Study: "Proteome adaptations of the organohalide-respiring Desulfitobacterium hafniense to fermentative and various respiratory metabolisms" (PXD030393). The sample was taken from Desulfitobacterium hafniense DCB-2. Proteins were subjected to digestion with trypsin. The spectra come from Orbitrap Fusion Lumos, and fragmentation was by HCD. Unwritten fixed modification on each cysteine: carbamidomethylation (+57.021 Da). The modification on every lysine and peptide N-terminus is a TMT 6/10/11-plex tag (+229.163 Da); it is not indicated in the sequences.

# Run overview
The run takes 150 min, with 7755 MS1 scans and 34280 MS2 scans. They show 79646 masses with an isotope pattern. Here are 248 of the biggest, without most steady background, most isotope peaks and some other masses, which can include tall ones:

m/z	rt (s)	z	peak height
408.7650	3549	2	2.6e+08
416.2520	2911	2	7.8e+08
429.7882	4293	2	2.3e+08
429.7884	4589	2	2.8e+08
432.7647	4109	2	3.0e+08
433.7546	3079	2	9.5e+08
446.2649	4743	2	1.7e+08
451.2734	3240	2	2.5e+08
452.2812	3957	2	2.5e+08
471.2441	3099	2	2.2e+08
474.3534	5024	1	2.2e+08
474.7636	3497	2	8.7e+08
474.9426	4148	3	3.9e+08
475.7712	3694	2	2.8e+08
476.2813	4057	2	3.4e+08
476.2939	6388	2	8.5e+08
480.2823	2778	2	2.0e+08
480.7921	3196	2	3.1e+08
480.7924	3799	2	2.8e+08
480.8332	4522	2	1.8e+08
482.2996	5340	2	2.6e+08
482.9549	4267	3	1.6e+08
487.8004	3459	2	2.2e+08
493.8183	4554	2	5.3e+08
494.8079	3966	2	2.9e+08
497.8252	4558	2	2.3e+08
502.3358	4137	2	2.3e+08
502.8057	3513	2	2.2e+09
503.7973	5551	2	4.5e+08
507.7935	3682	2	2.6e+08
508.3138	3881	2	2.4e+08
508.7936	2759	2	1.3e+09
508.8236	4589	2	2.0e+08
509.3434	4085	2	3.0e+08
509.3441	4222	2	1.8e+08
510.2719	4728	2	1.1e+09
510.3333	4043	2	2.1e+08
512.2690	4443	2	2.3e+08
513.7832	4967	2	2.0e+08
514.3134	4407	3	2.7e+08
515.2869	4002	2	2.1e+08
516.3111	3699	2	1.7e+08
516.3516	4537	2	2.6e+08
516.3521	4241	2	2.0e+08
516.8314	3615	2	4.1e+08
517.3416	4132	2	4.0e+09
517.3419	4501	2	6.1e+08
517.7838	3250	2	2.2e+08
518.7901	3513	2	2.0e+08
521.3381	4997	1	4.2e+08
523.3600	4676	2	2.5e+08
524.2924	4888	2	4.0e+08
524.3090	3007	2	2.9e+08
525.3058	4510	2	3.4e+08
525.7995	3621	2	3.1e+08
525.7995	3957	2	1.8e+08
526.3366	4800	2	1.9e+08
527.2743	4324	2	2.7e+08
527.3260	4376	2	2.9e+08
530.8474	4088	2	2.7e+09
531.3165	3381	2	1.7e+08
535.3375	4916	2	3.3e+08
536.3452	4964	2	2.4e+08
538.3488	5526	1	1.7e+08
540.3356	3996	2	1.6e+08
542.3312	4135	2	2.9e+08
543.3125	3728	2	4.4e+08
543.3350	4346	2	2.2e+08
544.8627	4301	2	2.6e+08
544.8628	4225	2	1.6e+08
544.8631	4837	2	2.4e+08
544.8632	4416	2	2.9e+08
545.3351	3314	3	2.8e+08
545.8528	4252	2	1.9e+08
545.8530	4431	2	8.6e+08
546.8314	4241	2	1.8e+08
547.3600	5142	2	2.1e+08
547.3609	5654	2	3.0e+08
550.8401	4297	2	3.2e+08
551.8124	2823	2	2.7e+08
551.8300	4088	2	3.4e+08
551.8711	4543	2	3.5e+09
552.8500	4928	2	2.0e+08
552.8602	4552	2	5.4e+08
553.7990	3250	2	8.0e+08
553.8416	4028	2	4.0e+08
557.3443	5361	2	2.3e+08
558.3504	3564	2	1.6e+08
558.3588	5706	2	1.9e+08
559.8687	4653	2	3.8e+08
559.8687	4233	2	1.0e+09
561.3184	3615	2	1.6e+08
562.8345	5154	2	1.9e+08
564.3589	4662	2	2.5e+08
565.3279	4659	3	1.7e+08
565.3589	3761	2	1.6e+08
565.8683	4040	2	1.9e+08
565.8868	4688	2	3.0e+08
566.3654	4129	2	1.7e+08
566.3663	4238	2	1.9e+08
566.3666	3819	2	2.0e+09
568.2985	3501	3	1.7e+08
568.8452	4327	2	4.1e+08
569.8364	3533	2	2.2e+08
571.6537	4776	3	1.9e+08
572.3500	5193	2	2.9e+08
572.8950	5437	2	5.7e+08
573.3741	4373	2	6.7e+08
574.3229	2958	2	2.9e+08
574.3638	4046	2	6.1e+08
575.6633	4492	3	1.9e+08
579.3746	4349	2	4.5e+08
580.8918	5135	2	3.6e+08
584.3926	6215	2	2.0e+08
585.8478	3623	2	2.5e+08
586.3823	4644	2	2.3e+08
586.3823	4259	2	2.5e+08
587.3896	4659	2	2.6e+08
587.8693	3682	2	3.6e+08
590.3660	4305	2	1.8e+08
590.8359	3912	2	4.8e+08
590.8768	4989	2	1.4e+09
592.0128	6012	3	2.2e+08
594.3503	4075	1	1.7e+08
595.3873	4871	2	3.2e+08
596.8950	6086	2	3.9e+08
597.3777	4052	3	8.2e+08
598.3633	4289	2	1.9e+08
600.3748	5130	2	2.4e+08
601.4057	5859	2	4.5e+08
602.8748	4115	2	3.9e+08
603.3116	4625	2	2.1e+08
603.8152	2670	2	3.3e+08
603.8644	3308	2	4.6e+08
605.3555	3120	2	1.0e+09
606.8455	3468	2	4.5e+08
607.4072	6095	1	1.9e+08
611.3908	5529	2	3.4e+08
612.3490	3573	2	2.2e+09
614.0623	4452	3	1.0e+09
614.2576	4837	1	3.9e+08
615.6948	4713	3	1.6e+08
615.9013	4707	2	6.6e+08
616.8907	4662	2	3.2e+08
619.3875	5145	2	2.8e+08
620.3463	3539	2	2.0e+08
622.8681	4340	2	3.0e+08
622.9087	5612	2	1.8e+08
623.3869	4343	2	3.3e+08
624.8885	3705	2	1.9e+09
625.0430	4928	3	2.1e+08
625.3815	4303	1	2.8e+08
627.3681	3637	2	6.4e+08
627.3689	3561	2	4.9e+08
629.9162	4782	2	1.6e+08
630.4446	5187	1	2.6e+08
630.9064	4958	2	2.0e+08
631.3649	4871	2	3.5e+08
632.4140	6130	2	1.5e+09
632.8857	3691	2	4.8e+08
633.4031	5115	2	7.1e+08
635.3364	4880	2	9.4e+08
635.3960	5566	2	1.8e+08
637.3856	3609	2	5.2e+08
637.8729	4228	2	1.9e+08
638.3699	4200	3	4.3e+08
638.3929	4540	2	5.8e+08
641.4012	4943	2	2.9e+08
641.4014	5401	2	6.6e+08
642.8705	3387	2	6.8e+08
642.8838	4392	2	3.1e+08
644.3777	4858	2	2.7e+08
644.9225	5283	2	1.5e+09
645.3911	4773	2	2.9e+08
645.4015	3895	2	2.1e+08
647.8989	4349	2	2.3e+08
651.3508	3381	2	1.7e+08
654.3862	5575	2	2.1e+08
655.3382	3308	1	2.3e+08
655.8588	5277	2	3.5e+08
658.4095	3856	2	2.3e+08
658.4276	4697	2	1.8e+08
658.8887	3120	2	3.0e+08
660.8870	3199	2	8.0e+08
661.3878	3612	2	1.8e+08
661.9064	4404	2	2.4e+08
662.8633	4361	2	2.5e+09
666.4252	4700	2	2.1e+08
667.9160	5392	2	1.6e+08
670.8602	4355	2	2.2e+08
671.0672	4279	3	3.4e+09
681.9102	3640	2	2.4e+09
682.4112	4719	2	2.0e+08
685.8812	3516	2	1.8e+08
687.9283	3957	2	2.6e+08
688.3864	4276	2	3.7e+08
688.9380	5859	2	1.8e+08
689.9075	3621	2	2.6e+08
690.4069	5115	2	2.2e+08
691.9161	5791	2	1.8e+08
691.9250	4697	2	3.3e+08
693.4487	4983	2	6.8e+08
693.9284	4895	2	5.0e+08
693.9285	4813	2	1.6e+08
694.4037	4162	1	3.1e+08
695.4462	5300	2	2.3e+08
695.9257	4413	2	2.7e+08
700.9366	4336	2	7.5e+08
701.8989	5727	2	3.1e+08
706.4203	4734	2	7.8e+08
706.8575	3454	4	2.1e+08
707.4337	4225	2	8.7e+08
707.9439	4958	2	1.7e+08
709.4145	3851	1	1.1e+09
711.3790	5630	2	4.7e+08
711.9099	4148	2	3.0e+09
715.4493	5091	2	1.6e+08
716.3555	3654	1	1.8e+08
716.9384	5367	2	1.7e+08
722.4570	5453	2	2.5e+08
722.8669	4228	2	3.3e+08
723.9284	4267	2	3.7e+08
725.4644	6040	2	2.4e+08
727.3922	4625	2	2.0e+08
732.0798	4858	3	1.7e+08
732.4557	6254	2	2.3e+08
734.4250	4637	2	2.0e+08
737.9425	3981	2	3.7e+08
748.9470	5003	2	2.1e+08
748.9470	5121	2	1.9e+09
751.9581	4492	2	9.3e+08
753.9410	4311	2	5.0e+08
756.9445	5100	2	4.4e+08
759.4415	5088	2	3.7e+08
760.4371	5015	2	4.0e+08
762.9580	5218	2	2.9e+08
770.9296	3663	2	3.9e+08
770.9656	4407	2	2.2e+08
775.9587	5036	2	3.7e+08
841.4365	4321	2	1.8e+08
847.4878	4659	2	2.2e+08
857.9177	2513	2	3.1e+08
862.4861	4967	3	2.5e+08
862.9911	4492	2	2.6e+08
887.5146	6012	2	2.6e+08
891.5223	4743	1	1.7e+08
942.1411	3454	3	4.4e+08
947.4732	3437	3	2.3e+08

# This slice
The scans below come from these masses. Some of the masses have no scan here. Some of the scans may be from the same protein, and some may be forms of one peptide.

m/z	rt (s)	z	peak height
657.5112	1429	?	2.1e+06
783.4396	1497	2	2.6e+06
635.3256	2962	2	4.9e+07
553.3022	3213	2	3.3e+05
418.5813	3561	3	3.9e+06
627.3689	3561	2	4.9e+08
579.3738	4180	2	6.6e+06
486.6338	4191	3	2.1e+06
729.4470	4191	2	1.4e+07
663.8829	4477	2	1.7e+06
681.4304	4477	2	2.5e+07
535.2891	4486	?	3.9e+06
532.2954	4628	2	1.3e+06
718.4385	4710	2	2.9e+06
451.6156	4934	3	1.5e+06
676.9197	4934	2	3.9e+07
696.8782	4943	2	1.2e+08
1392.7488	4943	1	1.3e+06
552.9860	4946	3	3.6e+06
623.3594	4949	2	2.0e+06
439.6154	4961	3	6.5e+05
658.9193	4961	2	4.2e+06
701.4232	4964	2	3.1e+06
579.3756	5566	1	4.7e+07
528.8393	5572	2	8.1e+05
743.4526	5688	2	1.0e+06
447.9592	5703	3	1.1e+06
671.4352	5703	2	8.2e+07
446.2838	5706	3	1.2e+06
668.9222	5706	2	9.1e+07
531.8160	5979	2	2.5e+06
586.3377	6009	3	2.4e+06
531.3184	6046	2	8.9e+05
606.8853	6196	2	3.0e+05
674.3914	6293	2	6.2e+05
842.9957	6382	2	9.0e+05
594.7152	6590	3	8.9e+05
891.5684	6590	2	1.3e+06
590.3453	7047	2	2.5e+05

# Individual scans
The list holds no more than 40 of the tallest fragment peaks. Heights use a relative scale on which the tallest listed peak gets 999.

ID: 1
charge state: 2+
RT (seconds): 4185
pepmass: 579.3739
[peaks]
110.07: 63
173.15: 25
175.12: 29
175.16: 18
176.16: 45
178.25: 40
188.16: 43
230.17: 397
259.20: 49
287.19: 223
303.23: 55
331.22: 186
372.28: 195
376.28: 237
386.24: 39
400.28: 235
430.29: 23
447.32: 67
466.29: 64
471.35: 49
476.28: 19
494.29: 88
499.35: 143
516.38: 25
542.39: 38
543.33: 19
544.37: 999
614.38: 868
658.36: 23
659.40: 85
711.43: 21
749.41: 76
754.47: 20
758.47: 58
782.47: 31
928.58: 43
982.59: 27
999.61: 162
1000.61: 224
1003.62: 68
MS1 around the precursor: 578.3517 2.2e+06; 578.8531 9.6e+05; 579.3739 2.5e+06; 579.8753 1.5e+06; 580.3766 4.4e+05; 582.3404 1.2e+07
Sequences that fit:
* GIVDPAK	firm, 99%
From: Chaperonin GroEL (groEL, B8FNT7)
Fragment ions: cleaved tag = 230.17, a1 = 259.20, b1 = 287.19, a2 = 372.28, y1 = 376.28, b2 = 400.28, y2-17 = 430.29, y2 = 447.32, a3 = 471.35, b3 = 499.35, y3 = 544.37, b4 = 614.38, y4 = 659.40, b5 = 711.43, a6 = 754.47, y5 = 758.47, b6 = 782.47

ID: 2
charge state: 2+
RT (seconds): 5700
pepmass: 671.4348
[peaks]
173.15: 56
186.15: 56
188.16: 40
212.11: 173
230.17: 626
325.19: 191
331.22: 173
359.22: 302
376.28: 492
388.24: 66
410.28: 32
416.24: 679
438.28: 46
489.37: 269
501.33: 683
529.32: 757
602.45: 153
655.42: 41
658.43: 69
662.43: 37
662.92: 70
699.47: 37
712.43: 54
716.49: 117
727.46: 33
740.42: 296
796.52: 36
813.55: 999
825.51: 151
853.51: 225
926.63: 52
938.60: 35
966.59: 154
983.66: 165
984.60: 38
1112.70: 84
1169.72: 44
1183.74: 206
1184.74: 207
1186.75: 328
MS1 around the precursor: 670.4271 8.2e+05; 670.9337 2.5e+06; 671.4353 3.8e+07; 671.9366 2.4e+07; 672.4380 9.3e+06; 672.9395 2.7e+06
Sequences that fit:
* EGLPNLLK	firm, 99%
From: Formate--tetrahydrofolate ligase 2 (fhs2, Q24ZZ8)
Fragment ions: internal PN = 212.11, cleaved tag = 230.17, internal LPN = 325.19, a1 = 331.22, b1 = 359.22, y1 = 376.28, a2 = 388.24, b2 = 416.24, internal LPNL = 438.28, y2 = 489.37, a3 = 501.33, b3 = 529.32, y3 = 602.45, p-18^2+ = 662.43, p-17^2+ = 662.92, y4-17 = 699.47, a5 = 712.43, y4 = 716.49, b5 = 740.42, y5-17 = 796.52, y5 = 813.55, a6 = 825.51, b6 = 853.51, y6 = 926.63, a7 = 938.60, b7 = 966.59, y7 = 983.66

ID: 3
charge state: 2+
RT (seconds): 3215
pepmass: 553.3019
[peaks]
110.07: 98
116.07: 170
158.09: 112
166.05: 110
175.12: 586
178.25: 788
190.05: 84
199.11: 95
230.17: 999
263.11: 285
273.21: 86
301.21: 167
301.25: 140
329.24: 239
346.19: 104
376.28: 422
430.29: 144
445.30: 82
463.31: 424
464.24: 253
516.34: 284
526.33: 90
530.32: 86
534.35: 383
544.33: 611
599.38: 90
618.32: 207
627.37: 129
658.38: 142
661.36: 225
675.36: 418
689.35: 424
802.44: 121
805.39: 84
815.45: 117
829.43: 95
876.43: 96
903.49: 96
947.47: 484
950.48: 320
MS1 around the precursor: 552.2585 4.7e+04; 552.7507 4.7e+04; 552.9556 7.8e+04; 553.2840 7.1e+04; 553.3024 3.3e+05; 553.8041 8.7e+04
Sequences that fit:
* AM(+31.99)PGAIER	good, 90%
From: Ferredoxin (Dhaf_2795, B8FXA0)
Fragment ions: y1-17 = 158.09, y1 = 175.12, cleaved tag = 230.17, a1 = 273.21, b1 = 301.21, b2 = 464.24, b4 = 618.32, a5 = 661.36, b5 = 689.35, b6 = 802.44, y7 = 805.39

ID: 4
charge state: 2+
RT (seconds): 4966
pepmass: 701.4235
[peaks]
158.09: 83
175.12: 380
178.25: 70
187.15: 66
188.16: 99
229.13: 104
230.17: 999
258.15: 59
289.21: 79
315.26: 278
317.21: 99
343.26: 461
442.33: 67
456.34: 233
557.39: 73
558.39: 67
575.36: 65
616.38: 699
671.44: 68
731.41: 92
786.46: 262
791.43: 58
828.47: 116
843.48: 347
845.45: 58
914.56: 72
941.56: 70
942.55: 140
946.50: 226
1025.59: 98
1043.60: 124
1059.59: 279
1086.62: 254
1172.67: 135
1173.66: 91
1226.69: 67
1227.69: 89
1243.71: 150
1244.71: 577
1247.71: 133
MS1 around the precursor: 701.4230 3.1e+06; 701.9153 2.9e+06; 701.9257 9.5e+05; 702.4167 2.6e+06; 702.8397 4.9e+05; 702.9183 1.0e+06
Sequences that fit:
* LITNDGVTIAR	firm, 99%
From: Chaperonin GroEL (groEL, B8FNT7)
Fragment ions: y1-17 = 158.09, y1 = 175.12, y2-17 = 229.13, cleaved tag = 230.17, internal GVT = 258.15, a1 = 315.26, b1 = 343.26, b2 = 456.34, b3 = 557.39, y6 = 616.38, b4 = 671.44, y7 = 731.41, b5 = 786.46, b6 = 843.48, y8 = 845.45, a7 = 914.56, b7 = 942.55, y9 = 946.50, b8-18 = 1025.59, b8 = 1043.60, y10 = 1059.59

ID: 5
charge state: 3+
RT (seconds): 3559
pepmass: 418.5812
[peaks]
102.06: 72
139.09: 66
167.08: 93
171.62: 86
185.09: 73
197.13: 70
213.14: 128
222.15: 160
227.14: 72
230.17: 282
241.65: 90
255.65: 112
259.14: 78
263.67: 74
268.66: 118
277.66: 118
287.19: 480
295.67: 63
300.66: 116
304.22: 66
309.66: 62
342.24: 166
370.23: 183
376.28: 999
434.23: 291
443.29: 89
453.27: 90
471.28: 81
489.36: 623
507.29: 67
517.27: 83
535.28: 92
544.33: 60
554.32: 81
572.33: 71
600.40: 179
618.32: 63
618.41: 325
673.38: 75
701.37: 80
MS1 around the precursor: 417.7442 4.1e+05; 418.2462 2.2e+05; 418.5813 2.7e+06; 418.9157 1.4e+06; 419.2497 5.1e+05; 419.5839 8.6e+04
Sequences that fit:
* GM(+15.99)TTELK	firm, 99%
From: Chaperonin GroEL (groEL, B8FNT7)
Fragment ions: E immonium = 102.06, cleaved tag = 230.17, b1 = 287.19, b2-64 = 370.23, y1 = 376.28, b2 = 434.23, b3-64 = 471.28, y2 = 489.36, a3 = 507.29, b3-18 = 517.27, b3 = 535.28, b4-64 = 572.33, y3-18 = 600.40, b4-18 = 618.32, y3 = 618.41, b5-64 = 701.37

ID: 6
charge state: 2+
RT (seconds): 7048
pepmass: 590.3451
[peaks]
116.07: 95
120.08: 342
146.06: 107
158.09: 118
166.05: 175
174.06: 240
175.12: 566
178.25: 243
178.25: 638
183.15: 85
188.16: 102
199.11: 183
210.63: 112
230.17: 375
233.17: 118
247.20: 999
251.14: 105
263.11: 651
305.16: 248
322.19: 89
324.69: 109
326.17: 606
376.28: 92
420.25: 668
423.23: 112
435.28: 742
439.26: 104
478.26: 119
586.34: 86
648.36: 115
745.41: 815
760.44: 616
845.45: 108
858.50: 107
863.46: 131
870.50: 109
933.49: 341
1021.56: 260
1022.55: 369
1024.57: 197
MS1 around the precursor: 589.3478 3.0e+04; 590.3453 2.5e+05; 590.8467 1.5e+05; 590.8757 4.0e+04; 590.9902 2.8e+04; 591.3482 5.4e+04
Sequences that fit:
* W(+3.99)PLDLFR	good, 90%
From: Alpha-1,4 glucan phosphorylase (Dhaf_3199, B8G1G6)
Fragment ions: F immonium = 120.08, y1-17 = 158.09, y1 = 175.12, cleaved tag = 230.17, y2-17 = 305.16, y2 = 322.19, internal PLD = 326.17, b1 = 420.25, y3 = 435.28, internal PLDL = 439.26, b4 = 745.41, y6 = 760.44, b5 = 858.50

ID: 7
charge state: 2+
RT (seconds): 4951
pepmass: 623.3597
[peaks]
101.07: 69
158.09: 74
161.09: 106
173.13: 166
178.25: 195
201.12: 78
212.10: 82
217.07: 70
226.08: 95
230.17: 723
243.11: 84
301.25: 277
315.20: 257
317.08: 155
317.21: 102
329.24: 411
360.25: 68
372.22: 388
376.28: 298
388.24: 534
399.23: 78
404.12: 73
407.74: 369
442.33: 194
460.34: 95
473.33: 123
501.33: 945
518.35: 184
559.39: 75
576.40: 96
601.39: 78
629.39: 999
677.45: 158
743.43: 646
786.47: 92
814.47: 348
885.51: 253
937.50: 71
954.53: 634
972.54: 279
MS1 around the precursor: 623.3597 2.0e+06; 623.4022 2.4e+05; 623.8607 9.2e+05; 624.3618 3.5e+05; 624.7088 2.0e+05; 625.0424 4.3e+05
Sequences that fit:
* SALQNAASIAA	firm, 99%
From: Chaperonin GroEL (groEL, B8FNT7)
Fragment ions: Q immonium = 101.07, y2 = 161.09, internal SI-28 = 173.13, internal SI = 201.12, cleaved tag = 230.17, internal QN = 243.11, b1 = 317.21, a2 = 360.25, b2 = 388.24, a3 = 473.33, b3 = 501.33, a4 = 601.39, b4 = 629.39, b5 = 743.43, a6 = 786.47, b6 = 814.47, b7 = 885.51, b8-18 = 954.53, b8 = 972.54

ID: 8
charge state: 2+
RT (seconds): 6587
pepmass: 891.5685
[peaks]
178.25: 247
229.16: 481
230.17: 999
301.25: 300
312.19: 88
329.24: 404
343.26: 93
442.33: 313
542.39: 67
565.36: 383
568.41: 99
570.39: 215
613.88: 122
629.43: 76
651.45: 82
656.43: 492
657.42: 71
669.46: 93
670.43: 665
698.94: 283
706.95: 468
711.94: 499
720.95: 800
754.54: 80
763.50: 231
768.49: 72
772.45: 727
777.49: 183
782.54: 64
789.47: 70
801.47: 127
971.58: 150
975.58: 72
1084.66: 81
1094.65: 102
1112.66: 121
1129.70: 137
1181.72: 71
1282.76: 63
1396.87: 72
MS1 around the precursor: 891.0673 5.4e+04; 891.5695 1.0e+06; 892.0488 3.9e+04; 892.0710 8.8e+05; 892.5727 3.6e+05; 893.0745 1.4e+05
Sequences that fit:
* VLQSDKPLTIPL	firm, 99%
From: Ferredoxin (Dhaf_2795, B8FXA0)
Fragment ions: y2 = 229.16, cleaved tag = 230.17, a1 = 301.25, internal PLT = 312.19, b1 = 329.24, b2 = 442.33, a3 = 542.39, b6^2+ = 565.36, internal KPL = 568.41, b3 = 570.39, b7^2+ = 613.88, b4 = 657.42, internal KPLT = 669.46, b8^2+ = 670.43, b9-18^2+ = 711.94, b9^2+ = 720.95, b10-18^2+ = 768.49, b5 = 772.45, b10^2+ = 777.49, b6 = 1129.70

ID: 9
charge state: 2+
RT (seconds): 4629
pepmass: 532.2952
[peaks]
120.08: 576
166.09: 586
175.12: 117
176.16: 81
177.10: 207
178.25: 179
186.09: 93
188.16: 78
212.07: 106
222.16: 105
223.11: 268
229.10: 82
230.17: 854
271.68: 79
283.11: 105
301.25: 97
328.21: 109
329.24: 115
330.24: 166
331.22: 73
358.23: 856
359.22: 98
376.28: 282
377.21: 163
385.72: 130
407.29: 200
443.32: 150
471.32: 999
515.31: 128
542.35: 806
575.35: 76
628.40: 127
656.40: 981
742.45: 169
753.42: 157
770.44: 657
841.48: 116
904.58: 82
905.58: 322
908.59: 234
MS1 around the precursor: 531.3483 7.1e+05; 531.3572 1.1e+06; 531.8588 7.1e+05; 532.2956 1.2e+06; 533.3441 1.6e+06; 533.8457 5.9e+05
Sequences that fit:
* QIANNAGF	firm, 99%
From: Chaperonin GroEL (groEL, B8FNT7)
Fragment ions: F immonium = 120.08, y1 = 166.09, internal AN = 186.09, y2 = 223.11, internal NN = 229.10, cleaved tag = 230.17, a1 = 330.24, b1 = 358.23, a2 = 443.32, b2 = 471.32, b3 = 542.35, a4 = 628.40, b4 = 656.40, a5 = 742.45, b5-17 = 753.42, b5 = 770.44, b6 = 841.48

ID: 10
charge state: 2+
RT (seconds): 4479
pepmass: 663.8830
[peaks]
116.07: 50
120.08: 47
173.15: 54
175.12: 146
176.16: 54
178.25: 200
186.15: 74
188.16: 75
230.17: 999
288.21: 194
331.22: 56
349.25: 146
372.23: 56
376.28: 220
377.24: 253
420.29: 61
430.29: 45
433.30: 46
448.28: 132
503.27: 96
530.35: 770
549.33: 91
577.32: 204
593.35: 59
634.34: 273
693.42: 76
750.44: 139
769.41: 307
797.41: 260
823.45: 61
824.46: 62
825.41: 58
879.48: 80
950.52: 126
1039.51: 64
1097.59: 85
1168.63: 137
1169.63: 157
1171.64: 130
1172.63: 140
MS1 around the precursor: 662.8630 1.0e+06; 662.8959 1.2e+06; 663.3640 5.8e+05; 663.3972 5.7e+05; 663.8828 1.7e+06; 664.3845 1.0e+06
Sequences that fit:
* FAEGYPGK	firm, 99%
From: Glycogen synthase (glgA, B8G1G3)
Fragment ions: F immonium = 120.08, cleaved tag = 230.17, a1 = 349.25, y1 = 376.28, b1 = 377.24, a2 = 420.29, y2 = 433.30, b2 = 448.28, y3 = 530.35, a3 = 549.33, b3 = 577.32, b4 = 634.34, y4 = 693.42, y5 = 750.44, a5 = 769.41, b5 = 797.41, y6 = 879.48, y7 = 950.52

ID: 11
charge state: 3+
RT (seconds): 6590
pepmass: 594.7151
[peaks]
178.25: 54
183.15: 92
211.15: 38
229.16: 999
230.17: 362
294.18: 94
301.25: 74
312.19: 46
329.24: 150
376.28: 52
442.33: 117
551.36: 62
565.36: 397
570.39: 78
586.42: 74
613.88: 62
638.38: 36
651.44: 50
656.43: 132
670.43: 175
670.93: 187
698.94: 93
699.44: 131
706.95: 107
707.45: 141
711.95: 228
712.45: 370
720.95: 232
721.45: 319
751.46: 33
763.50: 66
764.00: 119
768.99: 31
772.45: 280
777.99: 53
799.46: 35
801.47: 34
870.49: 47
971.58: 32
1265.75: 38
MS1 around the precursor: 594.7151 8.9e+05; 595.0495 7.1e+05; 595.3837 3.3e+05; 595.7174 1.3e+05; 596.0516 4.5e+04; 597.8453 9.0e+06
Same neutral mass as scan 8, in a different charge state and at about the same time. The peaks in common include that scan's b2, b3, b5, b6^2+, b7^2+, b8^2+, b9^2+ and y2.
Sequences that fit:
* VLQSDKPLTIPL	firm, 99%
From: Ferredoxin (Dhaf_2795, B8FXA0)
Fragment ions: y2-18 = 211.15, y2 = 229.16, cleaved tag = 230.17, internal PLT-18 = 294.18, a1 = 301.25, internal PLT = 312.19, b1 = 329.24, b2 = 442.33, b6^2+ = 565.36, b3 = 570.39, b7^2+ = 613.88, b8^2+ = 670.43, b8^2+ iso1 = 670.93, b9-18^2+ = 711.95, b9-18^2+ iso1 = 712.45, b9^2+ = 720.95, b9^2+ iso1 = 721.45, b5 = 772.45

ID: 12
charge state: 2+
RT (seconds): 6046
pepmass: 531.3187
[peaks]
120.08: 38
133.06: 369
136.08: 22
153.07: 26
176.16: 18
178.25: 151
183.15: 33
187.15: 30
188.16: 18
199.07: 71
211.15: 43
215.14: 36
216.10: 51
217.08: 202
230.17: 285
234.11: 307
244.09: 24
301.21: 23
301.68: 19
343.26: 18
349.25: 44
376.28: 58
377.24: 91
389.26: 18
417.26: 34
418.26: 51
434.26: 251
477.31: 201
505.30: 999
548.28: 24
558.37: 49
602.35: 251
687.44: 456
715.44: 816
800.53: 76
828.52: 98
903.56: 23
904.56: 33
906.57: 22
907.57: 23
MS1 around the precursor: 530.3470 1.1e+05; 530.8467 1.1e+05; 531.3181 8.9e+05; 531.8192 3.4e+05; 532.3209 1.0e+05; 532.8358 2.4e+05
Sequences that fit:
* FGAPLITN	firm, 99%
From: Chaperonin GroEL (groEL, B8FNT7)
Fragment ions: F immonium = 120.08, y1 = 133.06, internal PL-28 = 183.15, internal IT-28 = 187.15, internal PL = 211.15, internal IT = 215.14, y2-18 = 216.10, y2-17 = 217.08, cleaved tag = 230.17, y2 = 234.11, a1 = 349.25, b1 = 377.24, b2 = 434.26, a3 = 477.31, b3 = 505.30, b4 = 602.35, a5 = 687.44, b5 = 715.44, a6 = 800.53, b6 = 828.52

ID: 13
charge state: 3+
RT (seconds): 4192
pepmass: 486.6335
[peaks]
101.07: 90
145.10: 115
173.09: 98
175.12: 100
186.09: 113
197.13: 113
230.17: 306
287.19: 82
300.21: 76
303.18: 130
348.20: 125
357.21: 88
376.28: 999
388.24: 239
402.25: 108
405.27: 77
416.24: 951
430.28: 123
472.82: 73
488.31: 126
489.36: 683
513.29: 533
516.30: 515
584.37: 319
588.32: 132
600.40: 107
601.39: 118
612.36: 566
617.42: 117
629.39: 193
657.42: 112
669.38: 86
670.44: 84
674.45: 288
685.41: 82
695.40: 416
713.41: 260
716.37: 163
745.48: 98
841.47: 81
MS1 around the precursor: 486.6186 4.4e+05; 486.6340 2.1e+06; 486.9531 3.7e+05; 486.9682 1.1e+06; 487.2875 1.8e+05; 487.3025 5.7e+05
Sequences that fit:
* GEPVTAGQLK	firm, 99%
From: Formate--tetrahydrofolate ligase 2 (fhs2, Q24ZZ8)
Fragment ions: Q immonium = 101.07, internal TA-28 = 145.10, internal TA = 173.09, internal GQ = 186.09, internal PV = 197.13, cleaved tag = 230.17, b1 = 287.19, y1 = 376.28, a2 = 388.24, b2 = 416.24, y2 = 489.36, b3 = 513.29, a4 = 584.37, y3-17 = 600.40, b4 = 612.36, y3 = 617.42, y4-17 = 657.42, y4 = 674.45, a5 = 685.41, b5-18 = 695.40, b5 = 713.41, y5 = 745.48, b7 = 841.47

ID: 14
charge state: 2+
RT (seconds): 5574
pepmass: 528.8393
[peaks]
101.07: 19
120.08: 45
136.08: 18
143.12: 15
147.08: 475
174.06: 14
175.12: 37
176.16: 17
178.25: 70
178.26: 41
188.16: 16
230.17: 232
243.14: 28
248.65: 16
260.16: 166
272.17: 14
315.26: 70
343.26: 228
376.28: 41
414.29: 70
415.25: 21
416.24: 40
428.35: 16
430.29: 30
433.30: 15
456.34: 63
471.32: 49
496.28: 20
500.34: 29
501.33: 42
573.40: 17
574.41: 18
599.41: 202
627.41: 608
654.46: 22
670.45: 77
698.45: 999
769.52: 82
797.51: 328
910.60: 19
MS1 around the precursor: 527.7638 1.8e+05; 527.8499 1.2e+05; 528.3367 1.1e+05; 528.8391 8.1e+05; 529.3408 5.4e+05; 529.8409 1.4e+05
Sequences that fit:
* LAGGVAVIQ	firm, 99%
From: Chaperonin GroEL (groEL, B8FNT7)
Fragment ions: Q immonium = 101.07, y1 = 147.08, cleaved tag = 230.17, y2-17 = 243.14, y2 = 260.16, a1 = 315.26, b1 = 343.26, b2 = 414.29, b3 = 471.32, a5 = 599.41, b5 = 627.41, a6 = 670.45, b6 = 698.45, a7 = 769.52, b7 = 797.51, b8 = 910.60

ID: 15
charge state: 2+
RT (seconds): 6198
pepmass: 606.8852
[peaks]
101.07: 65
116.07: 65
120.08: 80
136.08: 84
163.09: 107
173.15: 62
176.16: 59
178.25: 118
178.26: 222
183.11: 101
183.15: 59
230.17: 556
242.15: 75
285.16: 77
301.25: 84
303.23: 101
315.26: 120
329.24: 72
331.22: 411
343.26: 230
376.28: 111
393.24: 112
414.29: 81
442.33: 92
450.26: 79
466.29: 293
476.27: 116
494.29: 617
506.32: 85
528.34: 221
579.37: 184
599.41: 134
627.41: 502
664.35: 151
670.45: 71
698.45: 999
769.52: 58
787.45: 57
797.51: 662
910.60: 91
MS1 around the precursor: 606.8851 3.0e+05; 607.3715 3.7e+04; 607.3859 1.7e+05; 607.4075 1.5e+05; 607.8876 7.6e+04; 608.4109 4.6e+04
Relative to scan 14, this peptide measures about 156.09 Da heavier. Recurring here: scan 14's b1, b2, b5, b6, b7 and b8.
Sequences that fit:
* LAGGVAVIQVG	firm, 99%
From: Chaperonin GroEL (groEL, B8FNT7)
Fragment ions: Q immonium = 101.07, cleaved tag = 230.17, y3-18 = 285.16, a1 = 315.26, b1 = 343.26, b2 = 414.29, b4 = 528.34, a5 = 599.41, b5 = 627.41, a6 = 670.45, b6 = 698.45, a7 = 769.52, b7 = 797.51, b8 = 910.60

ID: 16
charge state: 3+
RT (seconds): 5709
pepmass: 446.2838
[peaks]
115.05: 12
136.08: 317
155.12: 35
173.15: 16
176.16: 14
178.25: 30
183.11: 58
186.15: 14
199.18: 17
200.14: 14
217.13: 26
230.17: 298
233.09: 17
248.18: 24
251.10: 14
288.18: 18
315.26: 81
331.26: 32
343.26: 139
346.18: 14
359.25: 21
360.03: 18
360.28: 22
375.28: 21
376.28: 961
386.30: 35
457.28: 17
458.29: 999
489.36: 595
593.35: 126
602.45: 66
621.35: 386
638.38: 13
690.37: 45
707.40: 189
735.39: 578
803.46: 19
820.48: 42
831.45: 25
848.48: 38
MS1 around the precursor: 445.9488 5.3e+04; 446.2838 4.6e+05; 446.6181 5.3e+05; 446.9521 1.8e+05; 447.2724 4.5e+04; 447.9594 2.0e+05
Sequences that fit:
* IDYNLLK	firm, 99%
From: Formate--tetrahydrofolate ligase 2 (fhs2, Q24ZZ8)
Fragment ions: Y immonium = 136.08, cleaved tag = 230.17, a1 = 315.26, b1 = 343.26, y1-17 = 359.25, y1 = 376.28, b2 = 458.29, y2 = 489.36, a3 = 593.35, y3 = 602.45, b3 = 621.35, a4 = 707.40, b4 = 735.39, a5 = 820.48, b5-17 = 831.45, b5 = 848.48

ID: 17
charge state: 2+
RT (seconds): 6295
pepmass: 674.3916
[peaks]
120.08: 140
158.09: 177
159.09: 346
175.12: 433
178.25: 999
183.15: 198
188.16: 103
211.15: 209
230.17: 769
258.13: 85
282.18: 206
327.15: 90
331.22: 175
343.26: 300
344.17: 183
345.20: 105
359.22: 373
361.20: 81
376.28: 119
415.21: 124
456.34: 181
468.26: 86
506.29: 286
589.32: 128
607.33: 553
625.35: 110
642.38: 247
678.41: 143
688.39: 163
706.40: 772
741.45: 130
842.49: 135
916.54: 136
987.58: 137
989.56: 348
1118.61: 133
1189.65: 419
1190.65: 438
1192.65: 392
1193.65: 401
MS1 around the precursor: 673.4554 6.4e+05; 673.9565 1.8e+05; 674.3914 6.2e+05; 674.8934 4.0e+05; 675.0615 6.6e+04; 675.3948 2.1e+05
Sequences that fit:
* EFTVPLAWR	firm, 99%
From: Glycogen synthase (glgA, B8G1G3)
Fragment ions: F immonium = 120.08, y1-17 = 158.09, W immonium = 159.09, y1 = 175.12, internal PL-28 = 183.15, internal PL = 211.15, cleaved tag = 230.17, internal AW = 258.13, internal PLA = 282.18, a1 = 331.22, y2-17 = 344.17, b1 = 359.22, y2 = 361.20, y3-17 = 415.21, internal PLAW = 468.26, b2 = 506.29, b3-18 = 589.32, b3 = 607.33, y5-17 = 625.35, y5 = 642.38, a4 = 678.41, b4-18 = 688.39, b4 = 706.40, y6 = 741.45, y7 = 842.49, b6 = 916.54, b7 = 987.58, y8 = 989.56

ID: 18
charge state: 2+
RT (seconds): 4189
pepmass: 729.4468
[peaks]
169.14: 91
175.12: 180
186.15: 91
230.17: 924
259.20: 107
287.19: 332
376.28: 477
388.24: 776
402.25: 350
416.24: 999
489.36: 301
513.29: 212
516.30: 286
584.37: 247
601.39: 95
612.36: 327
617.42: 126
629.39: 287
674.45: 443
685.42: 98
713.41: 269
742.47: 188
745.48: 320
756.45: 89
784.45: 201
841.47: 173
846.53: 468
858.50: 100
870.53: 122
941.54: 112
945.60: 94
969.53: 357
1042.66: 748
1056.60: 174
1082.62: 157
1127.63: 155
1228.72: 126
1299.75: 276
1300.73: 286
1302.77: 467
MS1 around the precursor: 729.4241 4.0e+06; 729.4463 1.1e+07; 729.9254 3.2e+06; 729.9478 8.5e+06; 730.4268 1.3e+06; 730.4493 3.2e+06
Same neutral mass as scan 13, in a different charge state and at about the same time. Shared peaks include scan 13's b4, b5, b7, y1, y2, y3, y4 and y5.
Sequences that fit:
* GEPVTAGQLK	firm, 99%
From: Formate--tetrahydrofolate ligase 2 (fhs2, Q24ZZ8)
Fragment ions: cleaved tag = 230.17, a1 = 259.20, b1 = 287.19, y1 = 376.28, a2 = 388.24, b2 = 416.24, y2 = 489.36, b3 = 513.29, a4 = 584.37, b4 = 612.36, y3 = 617.42, y4 = 674.45, a5 = 685.42, b5 = 713.41, y5 = 745.48, a6 = 756.45, b6 = 784.45, b7 = 841.47, y6 = 846.53, a8 = 941.54, y7 = 945.60, b8 = 969.53, y8 = 1042.66, b9 = 1082.62
Probably co-isolated: TGQILQADQVR [z=2] - y1 = 175.12, y3 = 402.25, b3 = 516.30, b4 = 629.39, b5 = 742.47, b6 = 870.53, b8 = 1056.60, y10 = 1127.63

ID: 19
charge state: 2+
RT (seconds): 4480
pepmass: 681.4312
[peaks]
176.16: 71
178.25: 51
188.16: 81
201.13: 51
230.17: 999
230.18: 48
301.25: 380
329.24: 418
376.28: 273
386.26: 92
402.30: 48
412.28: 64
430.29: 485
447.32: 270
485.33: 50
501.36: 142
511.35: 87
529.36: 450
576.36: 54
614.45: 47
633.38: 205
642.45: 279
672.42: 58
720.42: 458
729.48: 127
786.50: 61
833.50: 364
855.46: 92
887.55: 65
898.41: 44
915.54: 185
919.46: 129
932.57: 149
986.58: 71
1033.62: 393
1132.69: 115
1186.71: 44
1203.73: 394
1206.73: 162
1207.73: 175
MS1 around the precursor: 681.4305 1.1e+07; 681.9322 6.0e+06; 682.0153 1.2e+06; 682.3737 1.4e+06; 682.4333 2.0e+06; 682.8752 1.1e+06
Sequences that fit:
* VTVISGEAK	firm, 99%
From: Ferredoxin (Dhaf_2795, B8FXA0)
Fragment ions: internal TV = 201.13, cleaved tag = 230.17, a1 = 301.25, b1 = 329.24, y1 = 376.28, a2 = 402.30, b2-18 = 412.28, b2 = 430.29, y2 = 447.32, a3 = 501.36, b3-18 = 511.35, b3 = 529.36, y3 = 576.36, a4 = 614.45, y4 = 633.38, b4 = 642.45, p-18^2+ = 672.42, y5 = 720.42, b5 = 729.48, b6 = 786.50, y6 = 833.50, a7 = 887.55, b7 = 915.54, y7 = 932.57, b8 = 986.58, y8 = 1033.62

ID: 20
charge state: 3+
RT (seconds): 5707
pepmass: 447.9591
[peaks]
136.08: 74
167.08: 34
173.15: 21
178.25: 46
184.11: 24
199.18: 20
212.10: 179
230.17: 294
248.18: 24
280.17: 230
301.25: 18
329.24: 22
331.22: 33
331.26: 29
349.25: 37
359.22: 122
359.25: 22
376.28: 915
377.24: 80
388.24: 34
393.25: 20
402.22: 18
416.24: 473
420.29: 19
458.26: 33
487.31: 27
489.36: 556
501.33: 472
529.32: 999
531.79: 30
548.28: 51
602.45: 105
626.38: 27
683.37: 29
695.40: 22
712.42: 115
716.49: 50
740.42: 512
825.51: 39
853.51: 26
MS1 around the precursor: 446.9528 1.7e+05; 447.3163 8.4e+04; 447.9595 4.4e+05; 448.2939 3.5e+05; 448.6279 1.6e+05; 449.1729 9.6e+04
Same neutral mass as scan 2, in a different charge state and at about the same time. Shared peaks include that scan's b2, b3, b5, b6, y1, y2, y3 and y4.
Sequences that fit:
* EGLPNLLK	firm, 99%
From: Formate--tetrahydrofolate ligase 2 (fhs2, Q24ZZ8)
Fragment ions: internal PN-28 = 184.11, internal PN = 212.10, cleaved tag = 230.17, a1 = 331.22, b1 = 359.22, y1-17 = 359.25, y1 = 376.28, a2 = 388.24, b2 = 416.24, y2 = 489.36, a3 = 501.33, b3 = 529.32, y3 = 602.45, b4 = 626.38, a5 = 712.42, y4 = 716.49, b5 = 740.42, a6 = 825.51, b6 = 853.51

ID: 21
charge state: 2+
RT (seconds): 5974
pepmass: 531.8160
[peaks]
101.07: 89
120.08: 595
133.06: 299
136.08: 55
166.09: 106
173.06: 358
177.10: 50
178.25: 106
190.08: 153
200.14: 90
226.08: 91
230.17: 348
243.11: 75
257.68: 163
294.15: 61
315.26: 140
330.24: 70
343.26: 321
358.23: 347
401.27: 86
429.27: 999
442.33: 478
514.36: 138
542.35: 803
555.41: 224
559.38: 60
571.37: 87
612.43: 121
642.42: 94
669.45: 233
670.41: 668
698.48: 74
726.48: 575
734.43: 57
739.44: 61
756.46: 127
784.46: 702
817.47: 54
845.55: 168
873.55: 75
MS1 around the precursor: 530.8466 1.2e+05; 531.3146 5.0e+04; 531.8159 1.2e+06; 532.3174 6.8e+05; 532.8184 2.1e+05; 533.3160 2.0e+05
Sequences that fit:
* IVIGGGFGN	firm, 99%
From: Ferredoxin (Dhaf_2795, B8FXA0)
Fragment ions: F immonium = 120.08, y1 = 133.06, y2-17 = 173.06, y2 = 190.08, cleaved tag = 230.17, a1 = 315.26, b1 = 343.26, b2 = 442.33, b3 = 555.41, b4 = 612.43, b5 = 669.45, a6 = 698.48, b6 = 726.48, a7 = 845.55, b7 = 873.55

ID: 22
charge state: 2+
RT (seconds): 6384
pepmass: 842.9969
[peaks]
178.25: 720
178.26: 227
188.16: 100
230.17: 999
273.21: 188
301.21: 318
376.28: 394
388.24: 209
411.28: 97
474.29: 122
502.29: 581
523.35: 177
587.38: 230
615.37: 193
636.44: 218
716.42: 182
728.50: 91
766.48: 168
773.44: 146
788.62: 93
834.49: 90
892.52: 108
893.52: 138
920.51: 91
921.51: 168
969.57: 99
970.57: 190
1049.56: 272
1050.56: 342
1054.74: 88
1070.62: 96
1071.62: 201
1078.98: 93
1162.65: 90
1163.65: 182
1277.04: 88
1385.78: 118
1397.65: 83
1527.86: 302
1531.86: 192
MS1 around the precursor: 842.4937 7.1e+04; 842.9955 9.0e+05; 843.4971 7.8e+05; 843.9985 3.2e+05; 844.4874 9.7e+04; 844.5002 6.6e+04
Sequences that fit:
* ASNITGFELFK	firm, 99%
From: Transcriptional regulator, Crp/Fnr family (Dhaf_2762, B8FWH5)
Fragment ions: cleaved tag = 230.17, a1 = 273.21, b1 = 301.21, y1 = 376.28, b2 = 388.24, a3 = 474.29, b3 = 502.29, y2 = 523.35, a4 = 587.38, b4 = 615.37, y3 = 636.44, b5 = 716.42, b6 = 773.44, a7 = 892.52, b7 = 920.51, y6 = 969.57, b8 = 1049.56, b8 iso1 = 1050.56, y7 = 1070.62, b9 = 1162.65

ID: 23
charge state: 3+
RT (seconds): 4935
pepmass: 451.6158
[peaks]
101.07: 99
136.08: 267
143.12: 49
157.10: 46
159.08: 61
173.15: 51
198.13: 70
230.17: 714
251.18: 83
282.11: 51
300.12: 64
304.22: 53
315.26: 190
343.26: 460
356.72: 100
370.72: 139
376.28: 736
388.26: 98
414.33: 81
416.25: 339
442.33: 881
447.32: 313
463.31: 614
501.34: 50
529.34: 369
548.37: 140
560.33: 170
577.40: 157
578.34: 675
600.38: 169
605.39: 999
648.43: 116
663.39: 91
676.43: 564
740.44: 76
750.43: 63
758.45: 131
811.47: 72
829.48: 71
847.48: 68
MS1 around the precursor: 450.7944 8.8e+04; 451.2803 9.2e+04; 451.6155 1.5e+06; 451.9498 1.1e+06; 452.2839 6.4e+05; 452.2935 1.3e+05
Sequences that fit:
* IVYAVDSK	firm, 99%
From: Ferredoxin (Dhaf_2795, B8FXA0)
Fragment ions: Y immonium = 136.08, cleaved tag = 230.17, a1 = 315.26, b1 = 343.26, y1 = 376.28, a2 = 414.33, b2 = 442.33, y2 = 463.31, y3-18 = 560.33, a3 = 577.40, y3 = 578.34, b3 = 605.39, a4 = 648.43, b4 = 676.43

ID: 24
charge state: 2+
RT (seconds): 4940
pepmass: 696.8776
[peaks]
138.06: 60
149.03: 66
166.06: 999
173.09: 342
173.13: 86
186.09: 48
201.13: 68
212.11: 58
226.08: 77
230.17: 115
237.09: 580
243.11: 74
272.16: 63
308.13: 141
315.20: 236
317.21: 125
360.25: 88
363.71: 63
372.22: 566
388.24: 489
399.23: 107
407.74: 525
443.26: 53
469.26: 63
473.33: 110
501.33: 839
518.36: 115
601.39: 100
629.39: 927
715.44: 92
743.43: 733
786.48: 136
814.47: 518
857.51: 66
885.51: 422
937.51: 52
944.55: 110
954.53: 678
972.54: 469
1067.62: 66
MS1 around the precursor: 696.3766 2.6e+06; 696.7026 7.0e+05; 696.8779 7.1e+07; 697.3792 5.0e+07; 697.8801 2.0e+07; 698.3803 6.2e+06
Compared with scan 7, this peptide measures about 147.04 Da heavier. The peaks in common include scan 7's b1, b2, b3, b4, b5, b6, b7 and b8. Moved by the same mass: that scan's y2 to 308.13 (y3 here).
Sequences that fit:
* SALQNAASIAAM(+15.99)	firm, 99%
From: Chaperonin GroEL (groEL, B8FNT7)
Fragment ions: y1 = 166.06, y2-64 = 173.09, internal SI-28 = 173.13, internal NA = 186.09, internal SI = 201.13, cleaved tag = 230.17, y2 = 237.09, internal QN = 243.11, internal ASI = 272.16, y3 = 308.13, b1 = 317.21, a2 = 360.25, b2 = 388.24, a3 = 473.33, b3 = 501.33, a4 = 601.39, b4 = 629.39, a5 = 715.44, b5 = 743.43, a6 = 786.48, b6 = 814.47, a7 = 857.51, b7 = 885.51, a8 = 944.55, b8-18 = 954.53, b8 = 972.54, b9-18 = 1067.62

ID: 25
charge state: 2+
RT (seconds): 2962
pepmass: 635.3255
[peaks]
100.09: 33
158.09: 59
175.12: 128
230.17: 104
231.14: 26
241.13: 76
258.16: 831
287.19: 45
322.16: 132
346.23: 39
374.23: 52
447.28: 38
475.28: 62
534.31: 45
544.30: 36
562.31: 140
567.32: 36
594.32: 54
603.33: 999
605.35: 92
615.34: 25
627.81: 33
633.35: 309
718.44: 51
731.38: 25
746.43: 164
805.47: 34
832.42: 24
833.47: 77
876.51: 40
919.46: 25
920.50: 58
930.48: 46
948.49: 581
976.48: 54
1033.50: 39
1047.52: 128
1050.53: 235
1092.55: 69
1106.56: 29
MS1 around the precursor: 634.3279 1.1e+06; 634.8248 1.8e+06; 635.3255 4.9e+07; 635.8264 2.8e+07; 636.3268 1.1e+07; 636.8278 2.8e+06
Sequences that fit: none found

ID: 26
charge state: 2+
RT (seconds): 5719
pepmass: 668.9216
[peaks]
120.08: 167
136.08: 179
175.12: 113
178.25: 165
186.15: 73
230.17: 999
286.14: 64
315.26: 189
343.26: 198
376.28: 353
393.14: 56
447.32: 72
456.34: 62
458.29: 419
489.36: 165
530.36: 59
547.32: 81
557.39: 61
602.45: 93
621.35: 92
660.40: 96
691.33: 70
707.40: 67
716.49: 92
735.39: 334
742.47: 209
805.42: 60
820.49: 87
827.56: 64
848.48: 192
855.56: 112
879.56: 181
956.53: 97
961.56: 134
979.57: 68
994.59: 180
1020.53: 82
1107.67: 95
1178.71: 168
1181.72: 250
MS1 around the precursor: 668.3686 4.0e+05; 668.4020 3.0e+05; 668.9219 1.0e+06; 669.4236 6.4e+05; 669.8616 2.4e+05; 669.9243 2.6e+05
Same neutral mass as scan 16, in a different charge state and at about the same time. Recurring here: scan 16's b1, b2, b3, b4, b5, y1, y2 and y3.
Sequences that fit:
* IDYNLLK	firm, 99%
From: Formate--tetrahydrofolate ligase 2 (fhs2, Q24ZZ8)
Fragment ions: Y immonium = 136.08, cleaved tag = 230.17, a1 = 315.26, b1 = 343.26, y1 = 376.28, internal DYN = 393.14, b2 = 458.29, y2 = 489.36, y3 = 602.45, b3 = 621.35, p-17^2+ = 660.40, a4 = 707.40, y4 = 716.49, b4 = 735.39, a5 = 820.49, b5 = 848.48, y5 = 879.56, b6 = 961.56, y6 = 994.59

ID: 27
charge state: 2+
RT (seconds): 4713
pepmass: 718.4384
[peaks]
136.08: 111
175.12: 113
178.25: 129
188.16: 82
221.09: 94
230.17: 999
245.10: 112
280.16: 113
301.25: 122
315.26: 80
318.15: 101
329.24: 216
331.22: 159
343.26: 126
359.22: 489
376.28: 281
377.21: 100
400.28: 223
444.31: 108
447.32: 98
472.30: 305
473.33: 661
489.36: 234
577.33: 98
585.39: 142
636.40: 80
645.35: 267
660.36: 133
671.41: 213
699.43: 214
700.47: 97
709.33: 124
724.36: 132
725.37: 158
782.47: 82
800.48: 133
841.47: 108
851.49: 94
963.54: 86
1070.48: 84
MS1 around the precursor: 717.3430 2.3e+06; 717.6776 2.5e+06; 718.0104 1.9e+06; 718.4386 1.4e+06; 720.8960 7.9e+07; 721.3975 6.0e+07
Sequences that fit:
* EIINTYPK	firm, 99%
From: RsbT co-antagonist protein RsbRD N-terminal domain-containing protein (Dhaf_0255, B8G0Q4)
Fragment ions: Y immonium = 136.08, cleaved tag = 230.17, a1 = 331.22, b1 = 359.22, y1 = 376.28, a2 = 444.31, b2 = 472.30, y2 = 473.33, b3 = 585.39, y3 = 636.40, b4 = 699.43, b5-18 = 782.47, b5 = 800.48, y5 = 851.49, b6 = 963.54

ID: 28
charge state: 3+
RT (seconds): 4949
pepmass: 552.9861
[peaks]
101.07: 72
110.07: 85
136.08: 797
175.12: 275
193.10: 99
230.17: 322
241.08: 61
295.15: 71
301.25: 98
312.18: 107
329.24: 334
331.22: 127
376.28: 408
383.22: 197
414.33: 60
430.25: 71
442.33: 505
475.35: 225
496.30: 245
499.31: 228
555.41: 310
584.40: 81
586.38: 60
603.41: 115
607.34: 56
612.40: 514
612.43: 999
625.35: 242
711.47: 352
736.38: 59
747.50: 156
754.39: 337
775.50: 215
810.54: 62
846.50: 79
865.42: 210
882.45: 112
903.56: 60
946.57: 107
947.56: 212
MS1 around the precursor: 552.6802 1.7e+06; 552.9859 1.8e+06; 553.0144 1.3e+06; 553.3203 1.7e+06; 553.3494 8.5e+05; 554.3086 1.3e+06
Sequences that fit:
* VILGYQEELAHR	firm, 99%
From: Glycogen synthase (glgA, B8G1G3)
Fragment ions: Q immonium = 101.07, H immonium = 110.07, Y immonium = 136.08, y1 = 175.12, cleaved tag = 230.17, y2-17 = 295.15, a1 = 301.25, y2 = 312.18, b1 = 329.24, y3 = 383.22, a2 = 414.33, b2 = 442.33, y4 = 496.30, b3 = 555.41, y5-18 = 607.34, b4 = 612.43, y5 = 625.35, y6-18 = 736.38, a5 = 747.50, y6 = 754.39, b5 = 775.50, y7-17 = 865.42, y7 = 882.45, b6 = 903.56

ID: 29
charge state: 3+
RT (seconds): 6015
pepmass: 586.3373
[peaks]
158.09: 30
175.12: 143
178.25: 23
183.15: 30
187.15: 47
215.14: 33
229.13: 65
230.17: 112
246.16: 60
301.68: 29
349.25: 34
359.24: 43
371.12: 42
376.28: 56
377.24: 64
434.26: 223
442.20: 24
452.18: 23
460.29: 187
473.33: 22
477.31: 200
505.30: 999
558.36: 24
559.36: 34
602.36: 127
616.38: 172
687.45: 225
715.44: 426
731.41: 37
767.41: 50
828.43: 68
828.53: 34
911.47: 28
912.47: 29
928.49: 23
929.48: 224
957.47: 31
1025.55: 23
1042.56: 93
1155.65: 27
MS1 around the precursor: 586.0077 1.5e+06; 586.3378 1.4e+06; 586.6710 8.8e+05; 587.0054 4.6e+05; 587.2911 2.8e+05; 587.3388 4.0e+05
Compared with scan 4, the neutral mass is about 355.16 Da heavier. Recurring here: scan 4's y1, y6 and y7.
Sequences that fit:
* FGAPLITN(-17.03)DGVTIAR	fair, 75%
From: Chaperonin GroEL (groEL, B8FNT7), if the peptide is right
Fragment ions: y1-17 = 158.09, y1 = 175.12, internal IT-28 = 187.15, internal IT = 215.14, y2-17 = 229.13, cleaved tag = 230.17, y2 = 246.16, a1 = 349.25, y3 = 359.24, internal TN(-17.03)DG = 371.12, b1 = 377.24, b2 = 434.26, y4 = 460.29, a3 = 477.31, b3 = 505.30, y5 = 559.36, b4 = 602.36, y6 = 616.38, a5 = 687.45, b5 = 715.44, y7 = 731.41, y8 = 828.43, b6 = 828.53, y9-18 = 911.47, y9-18 iso1 = 912.47, y9 = 929.48, y10 = 1042.56, y11 = 1155.65

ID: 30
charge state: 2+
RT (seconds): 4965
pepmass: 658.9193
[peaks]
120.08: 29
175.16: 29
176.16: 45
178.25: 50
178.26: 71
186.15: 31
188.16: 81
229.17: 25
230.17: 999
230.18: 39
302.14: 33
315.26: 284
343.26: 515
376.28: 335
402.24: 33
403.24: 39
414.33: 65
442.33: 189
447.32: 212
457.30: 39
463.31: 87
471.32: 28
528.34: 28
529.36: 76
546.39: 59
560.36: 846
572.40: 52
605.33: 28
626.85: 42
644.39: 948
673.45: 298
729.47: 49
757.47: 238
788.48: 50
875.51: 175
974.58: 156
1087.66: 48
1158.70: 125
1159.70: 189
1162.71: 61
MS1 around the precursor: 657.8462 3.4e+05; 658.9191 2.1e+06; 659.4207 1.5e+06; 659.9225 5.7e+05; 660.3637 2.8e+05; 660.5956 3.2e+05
Sequences that fit:
* LVSDIPSK	firm, 99%
From: Chaperonin GroEL (groEL, B8FNT7)
Fragment ions: cleaved tag = 230.17, internal VSD = 302.14, a1 = 315.26, b1 = 343.26, y1 = 376.28, a2 = 414.33, b2 = 442.33, y2 = 463.31, b3 = 529.36, y3 = 560.36, b4 = 644.39, y4 = 673.45, a5 = 729.47, b5 = 757.47, y5 = 788.48, y6 = 875.51, y7 = 974.58

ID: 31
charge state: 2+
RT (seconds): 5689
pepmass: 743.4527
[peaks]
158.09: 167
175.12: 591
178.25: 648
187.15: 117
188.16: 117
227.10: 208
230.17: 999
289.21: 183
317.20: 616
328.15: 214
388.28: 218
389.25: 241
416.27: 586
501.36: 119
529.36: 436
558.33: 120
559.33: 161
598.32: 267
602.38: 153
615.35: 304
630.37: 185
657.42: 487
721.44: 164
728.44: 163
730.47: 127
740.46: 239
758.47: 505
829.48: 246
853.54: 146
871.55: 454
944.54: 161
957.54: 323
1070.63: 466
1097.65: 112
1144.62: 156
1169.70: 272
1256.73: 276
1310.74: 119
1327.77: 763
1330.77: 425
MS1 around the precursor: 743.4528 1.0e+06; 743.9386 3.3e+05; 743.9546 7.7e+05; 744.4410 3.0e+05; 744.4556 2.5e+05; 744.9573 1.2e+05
Sequences that fit:
* SVLQTLPETLR	firm, 99%
From: Ferredoxin (Dhaf_2795, B8FXA0)
Fragment ions: y1-17 = 158.09, y1 = 175.12, internal PE = 227.10, cleaved tag = 230.17, a1 = 289.21, b1 = 317.20, internal PET = 328.15, a2 = 388.28, y3 = 389.25, b2 = 416.27, a3 = 501.36, b3 = 529.36, y5-17 = 598.32, y5 = 615.35, b4 = 657.42, y6 = 728.44, a5 = 730.47, b5-18 = 740.46, b5 = 758.47, y7 = 829.48, b6-18 = 853.54, b6 = 871.55, y8 = 957.54, y9 = 1070.63, b8 = 1097.65, y10 = 1169.70

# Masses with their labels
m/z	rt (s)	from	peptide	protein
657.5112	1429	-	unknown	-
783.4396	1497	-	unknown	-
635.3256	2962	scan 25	unknown	-
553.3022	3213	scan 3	AM(+31.99)PGAIER	Ferredoxin (B8FXA0)
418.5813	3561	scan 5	GM(+15.99)TTELK	groEL
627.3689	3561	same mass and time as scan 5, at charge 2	GM(+15.99)TTELK	groEL
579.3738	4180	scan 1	GIVDPAK	groEL
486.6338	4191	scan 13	GEPVTAGQLK	fhs2
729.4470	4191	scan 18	GEPVTAGQLK	fhs2
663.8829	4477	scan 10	FAEGYPGK	glgA
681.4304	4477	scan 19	VTVISGEAK	Ferredoxin (B8FXA0)
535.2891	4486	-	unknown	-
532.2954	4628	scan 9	QIANNAGF	groEL
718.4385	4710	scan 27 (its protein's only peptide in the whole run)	EIINTYPK	RsbT co-antagonist protein RsbRD N-terminal domain-containing protein (B8G0Q4) (rests on one peptide)
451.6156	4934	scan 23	IVYAVDSK	Ferredoxin (B8FXA0)
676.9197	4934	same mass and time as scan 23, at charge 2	IVYAVDSK	Ferredoxin (B8FXA0)
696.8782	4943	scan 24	SALQNAASIAAM(+15.99)	groEL
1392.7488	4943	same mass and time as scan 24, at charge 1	SALQNAASIAAM(+15.99)	groEL
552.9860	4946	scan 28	VILGYQEELAHR	glgA
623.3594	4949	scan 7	SALQNAASIAA	groEL
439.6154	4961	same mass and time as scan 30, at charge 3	LVSDIPSK	groEL
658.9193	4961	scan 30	LVSDIPSK	groEL
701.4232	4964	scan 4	LITNDGVTIAR	groEL
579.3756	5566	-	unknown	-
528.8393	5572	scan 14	LAGGVAVIQ	groEL
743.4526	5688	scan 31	SVLQTLPETLR	Ferredoxin (B8FXA0)
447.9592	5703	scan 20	EGLPNLLK	fhs2
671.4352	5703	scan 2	EGLPNLLK	fhs2
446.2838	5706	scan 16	IDYNLLK	fhs2
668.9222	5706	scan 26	IDYNLLK	fhs2
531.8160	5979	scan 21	IVIGGGFGN	Ferredoxin (B8FXA0)
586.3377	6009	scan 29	FGAPLITN(-17.03)DGVTIAR (uncertain)	groEL, if the peptide is right
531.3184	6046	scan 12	FGAPLITN	groEL
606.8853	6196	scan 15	LAGGVAVIQVG	groEL
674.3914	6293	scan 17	EFTVPLAWR	glgA
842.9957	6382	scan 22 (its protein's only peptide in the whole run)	ASNITGFELFK	Transcriptional regulator, Crp/Fnr family (B8FWH5) (rests on one peptide)
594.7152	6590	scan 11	VLQSDKPLTIPL	Ferredoxin (B8FXA0)
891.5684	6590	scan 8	VLQSDKPLTIPL	Ferredoxin (B8FXA0)
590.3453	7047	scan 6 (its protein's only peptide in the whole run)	W(+3.99)PLDLFR	Alpha-1,4 glucan phosphorylase (B8G1G6) (rests on one peptide)

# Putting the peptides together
- Scans 1, 4, 5, 7, 9, 12, 14, 15, 24 and 30: 10 peptides of Chaperonin GroEL (groEL, B8FNT7). These scans cover residues 43-57, 180-186, 370-380, 450-457, 489-495, 499-510 and 517-524 of its 544 residues. Scan 29 may belong here too.
- Scans 2, 13, 16, 18, 20 and 26: 3 peptides of Formate--tetrahydrofolate ligase 2 (fhs2, Q24ZZ8). These scans cover residues 42-48, 232-241 and 357-364 of its 558 residues.
- Scans 3, 8, 11, 19, 21, 23 and 31: 6 peptides of Ferredoxin (Dhaf_2795, B8FXA0). These scans cover residues 49-57, 156-178, 253-260, 416-423 and 542-550 of its 638 residues.
- Scans 10, 17 and 28: 3 peptides of Glycogen synthase (glgA, B8G1G3). These scans cover residues 60-68, 330-337 and 340-351 of its 467 residues.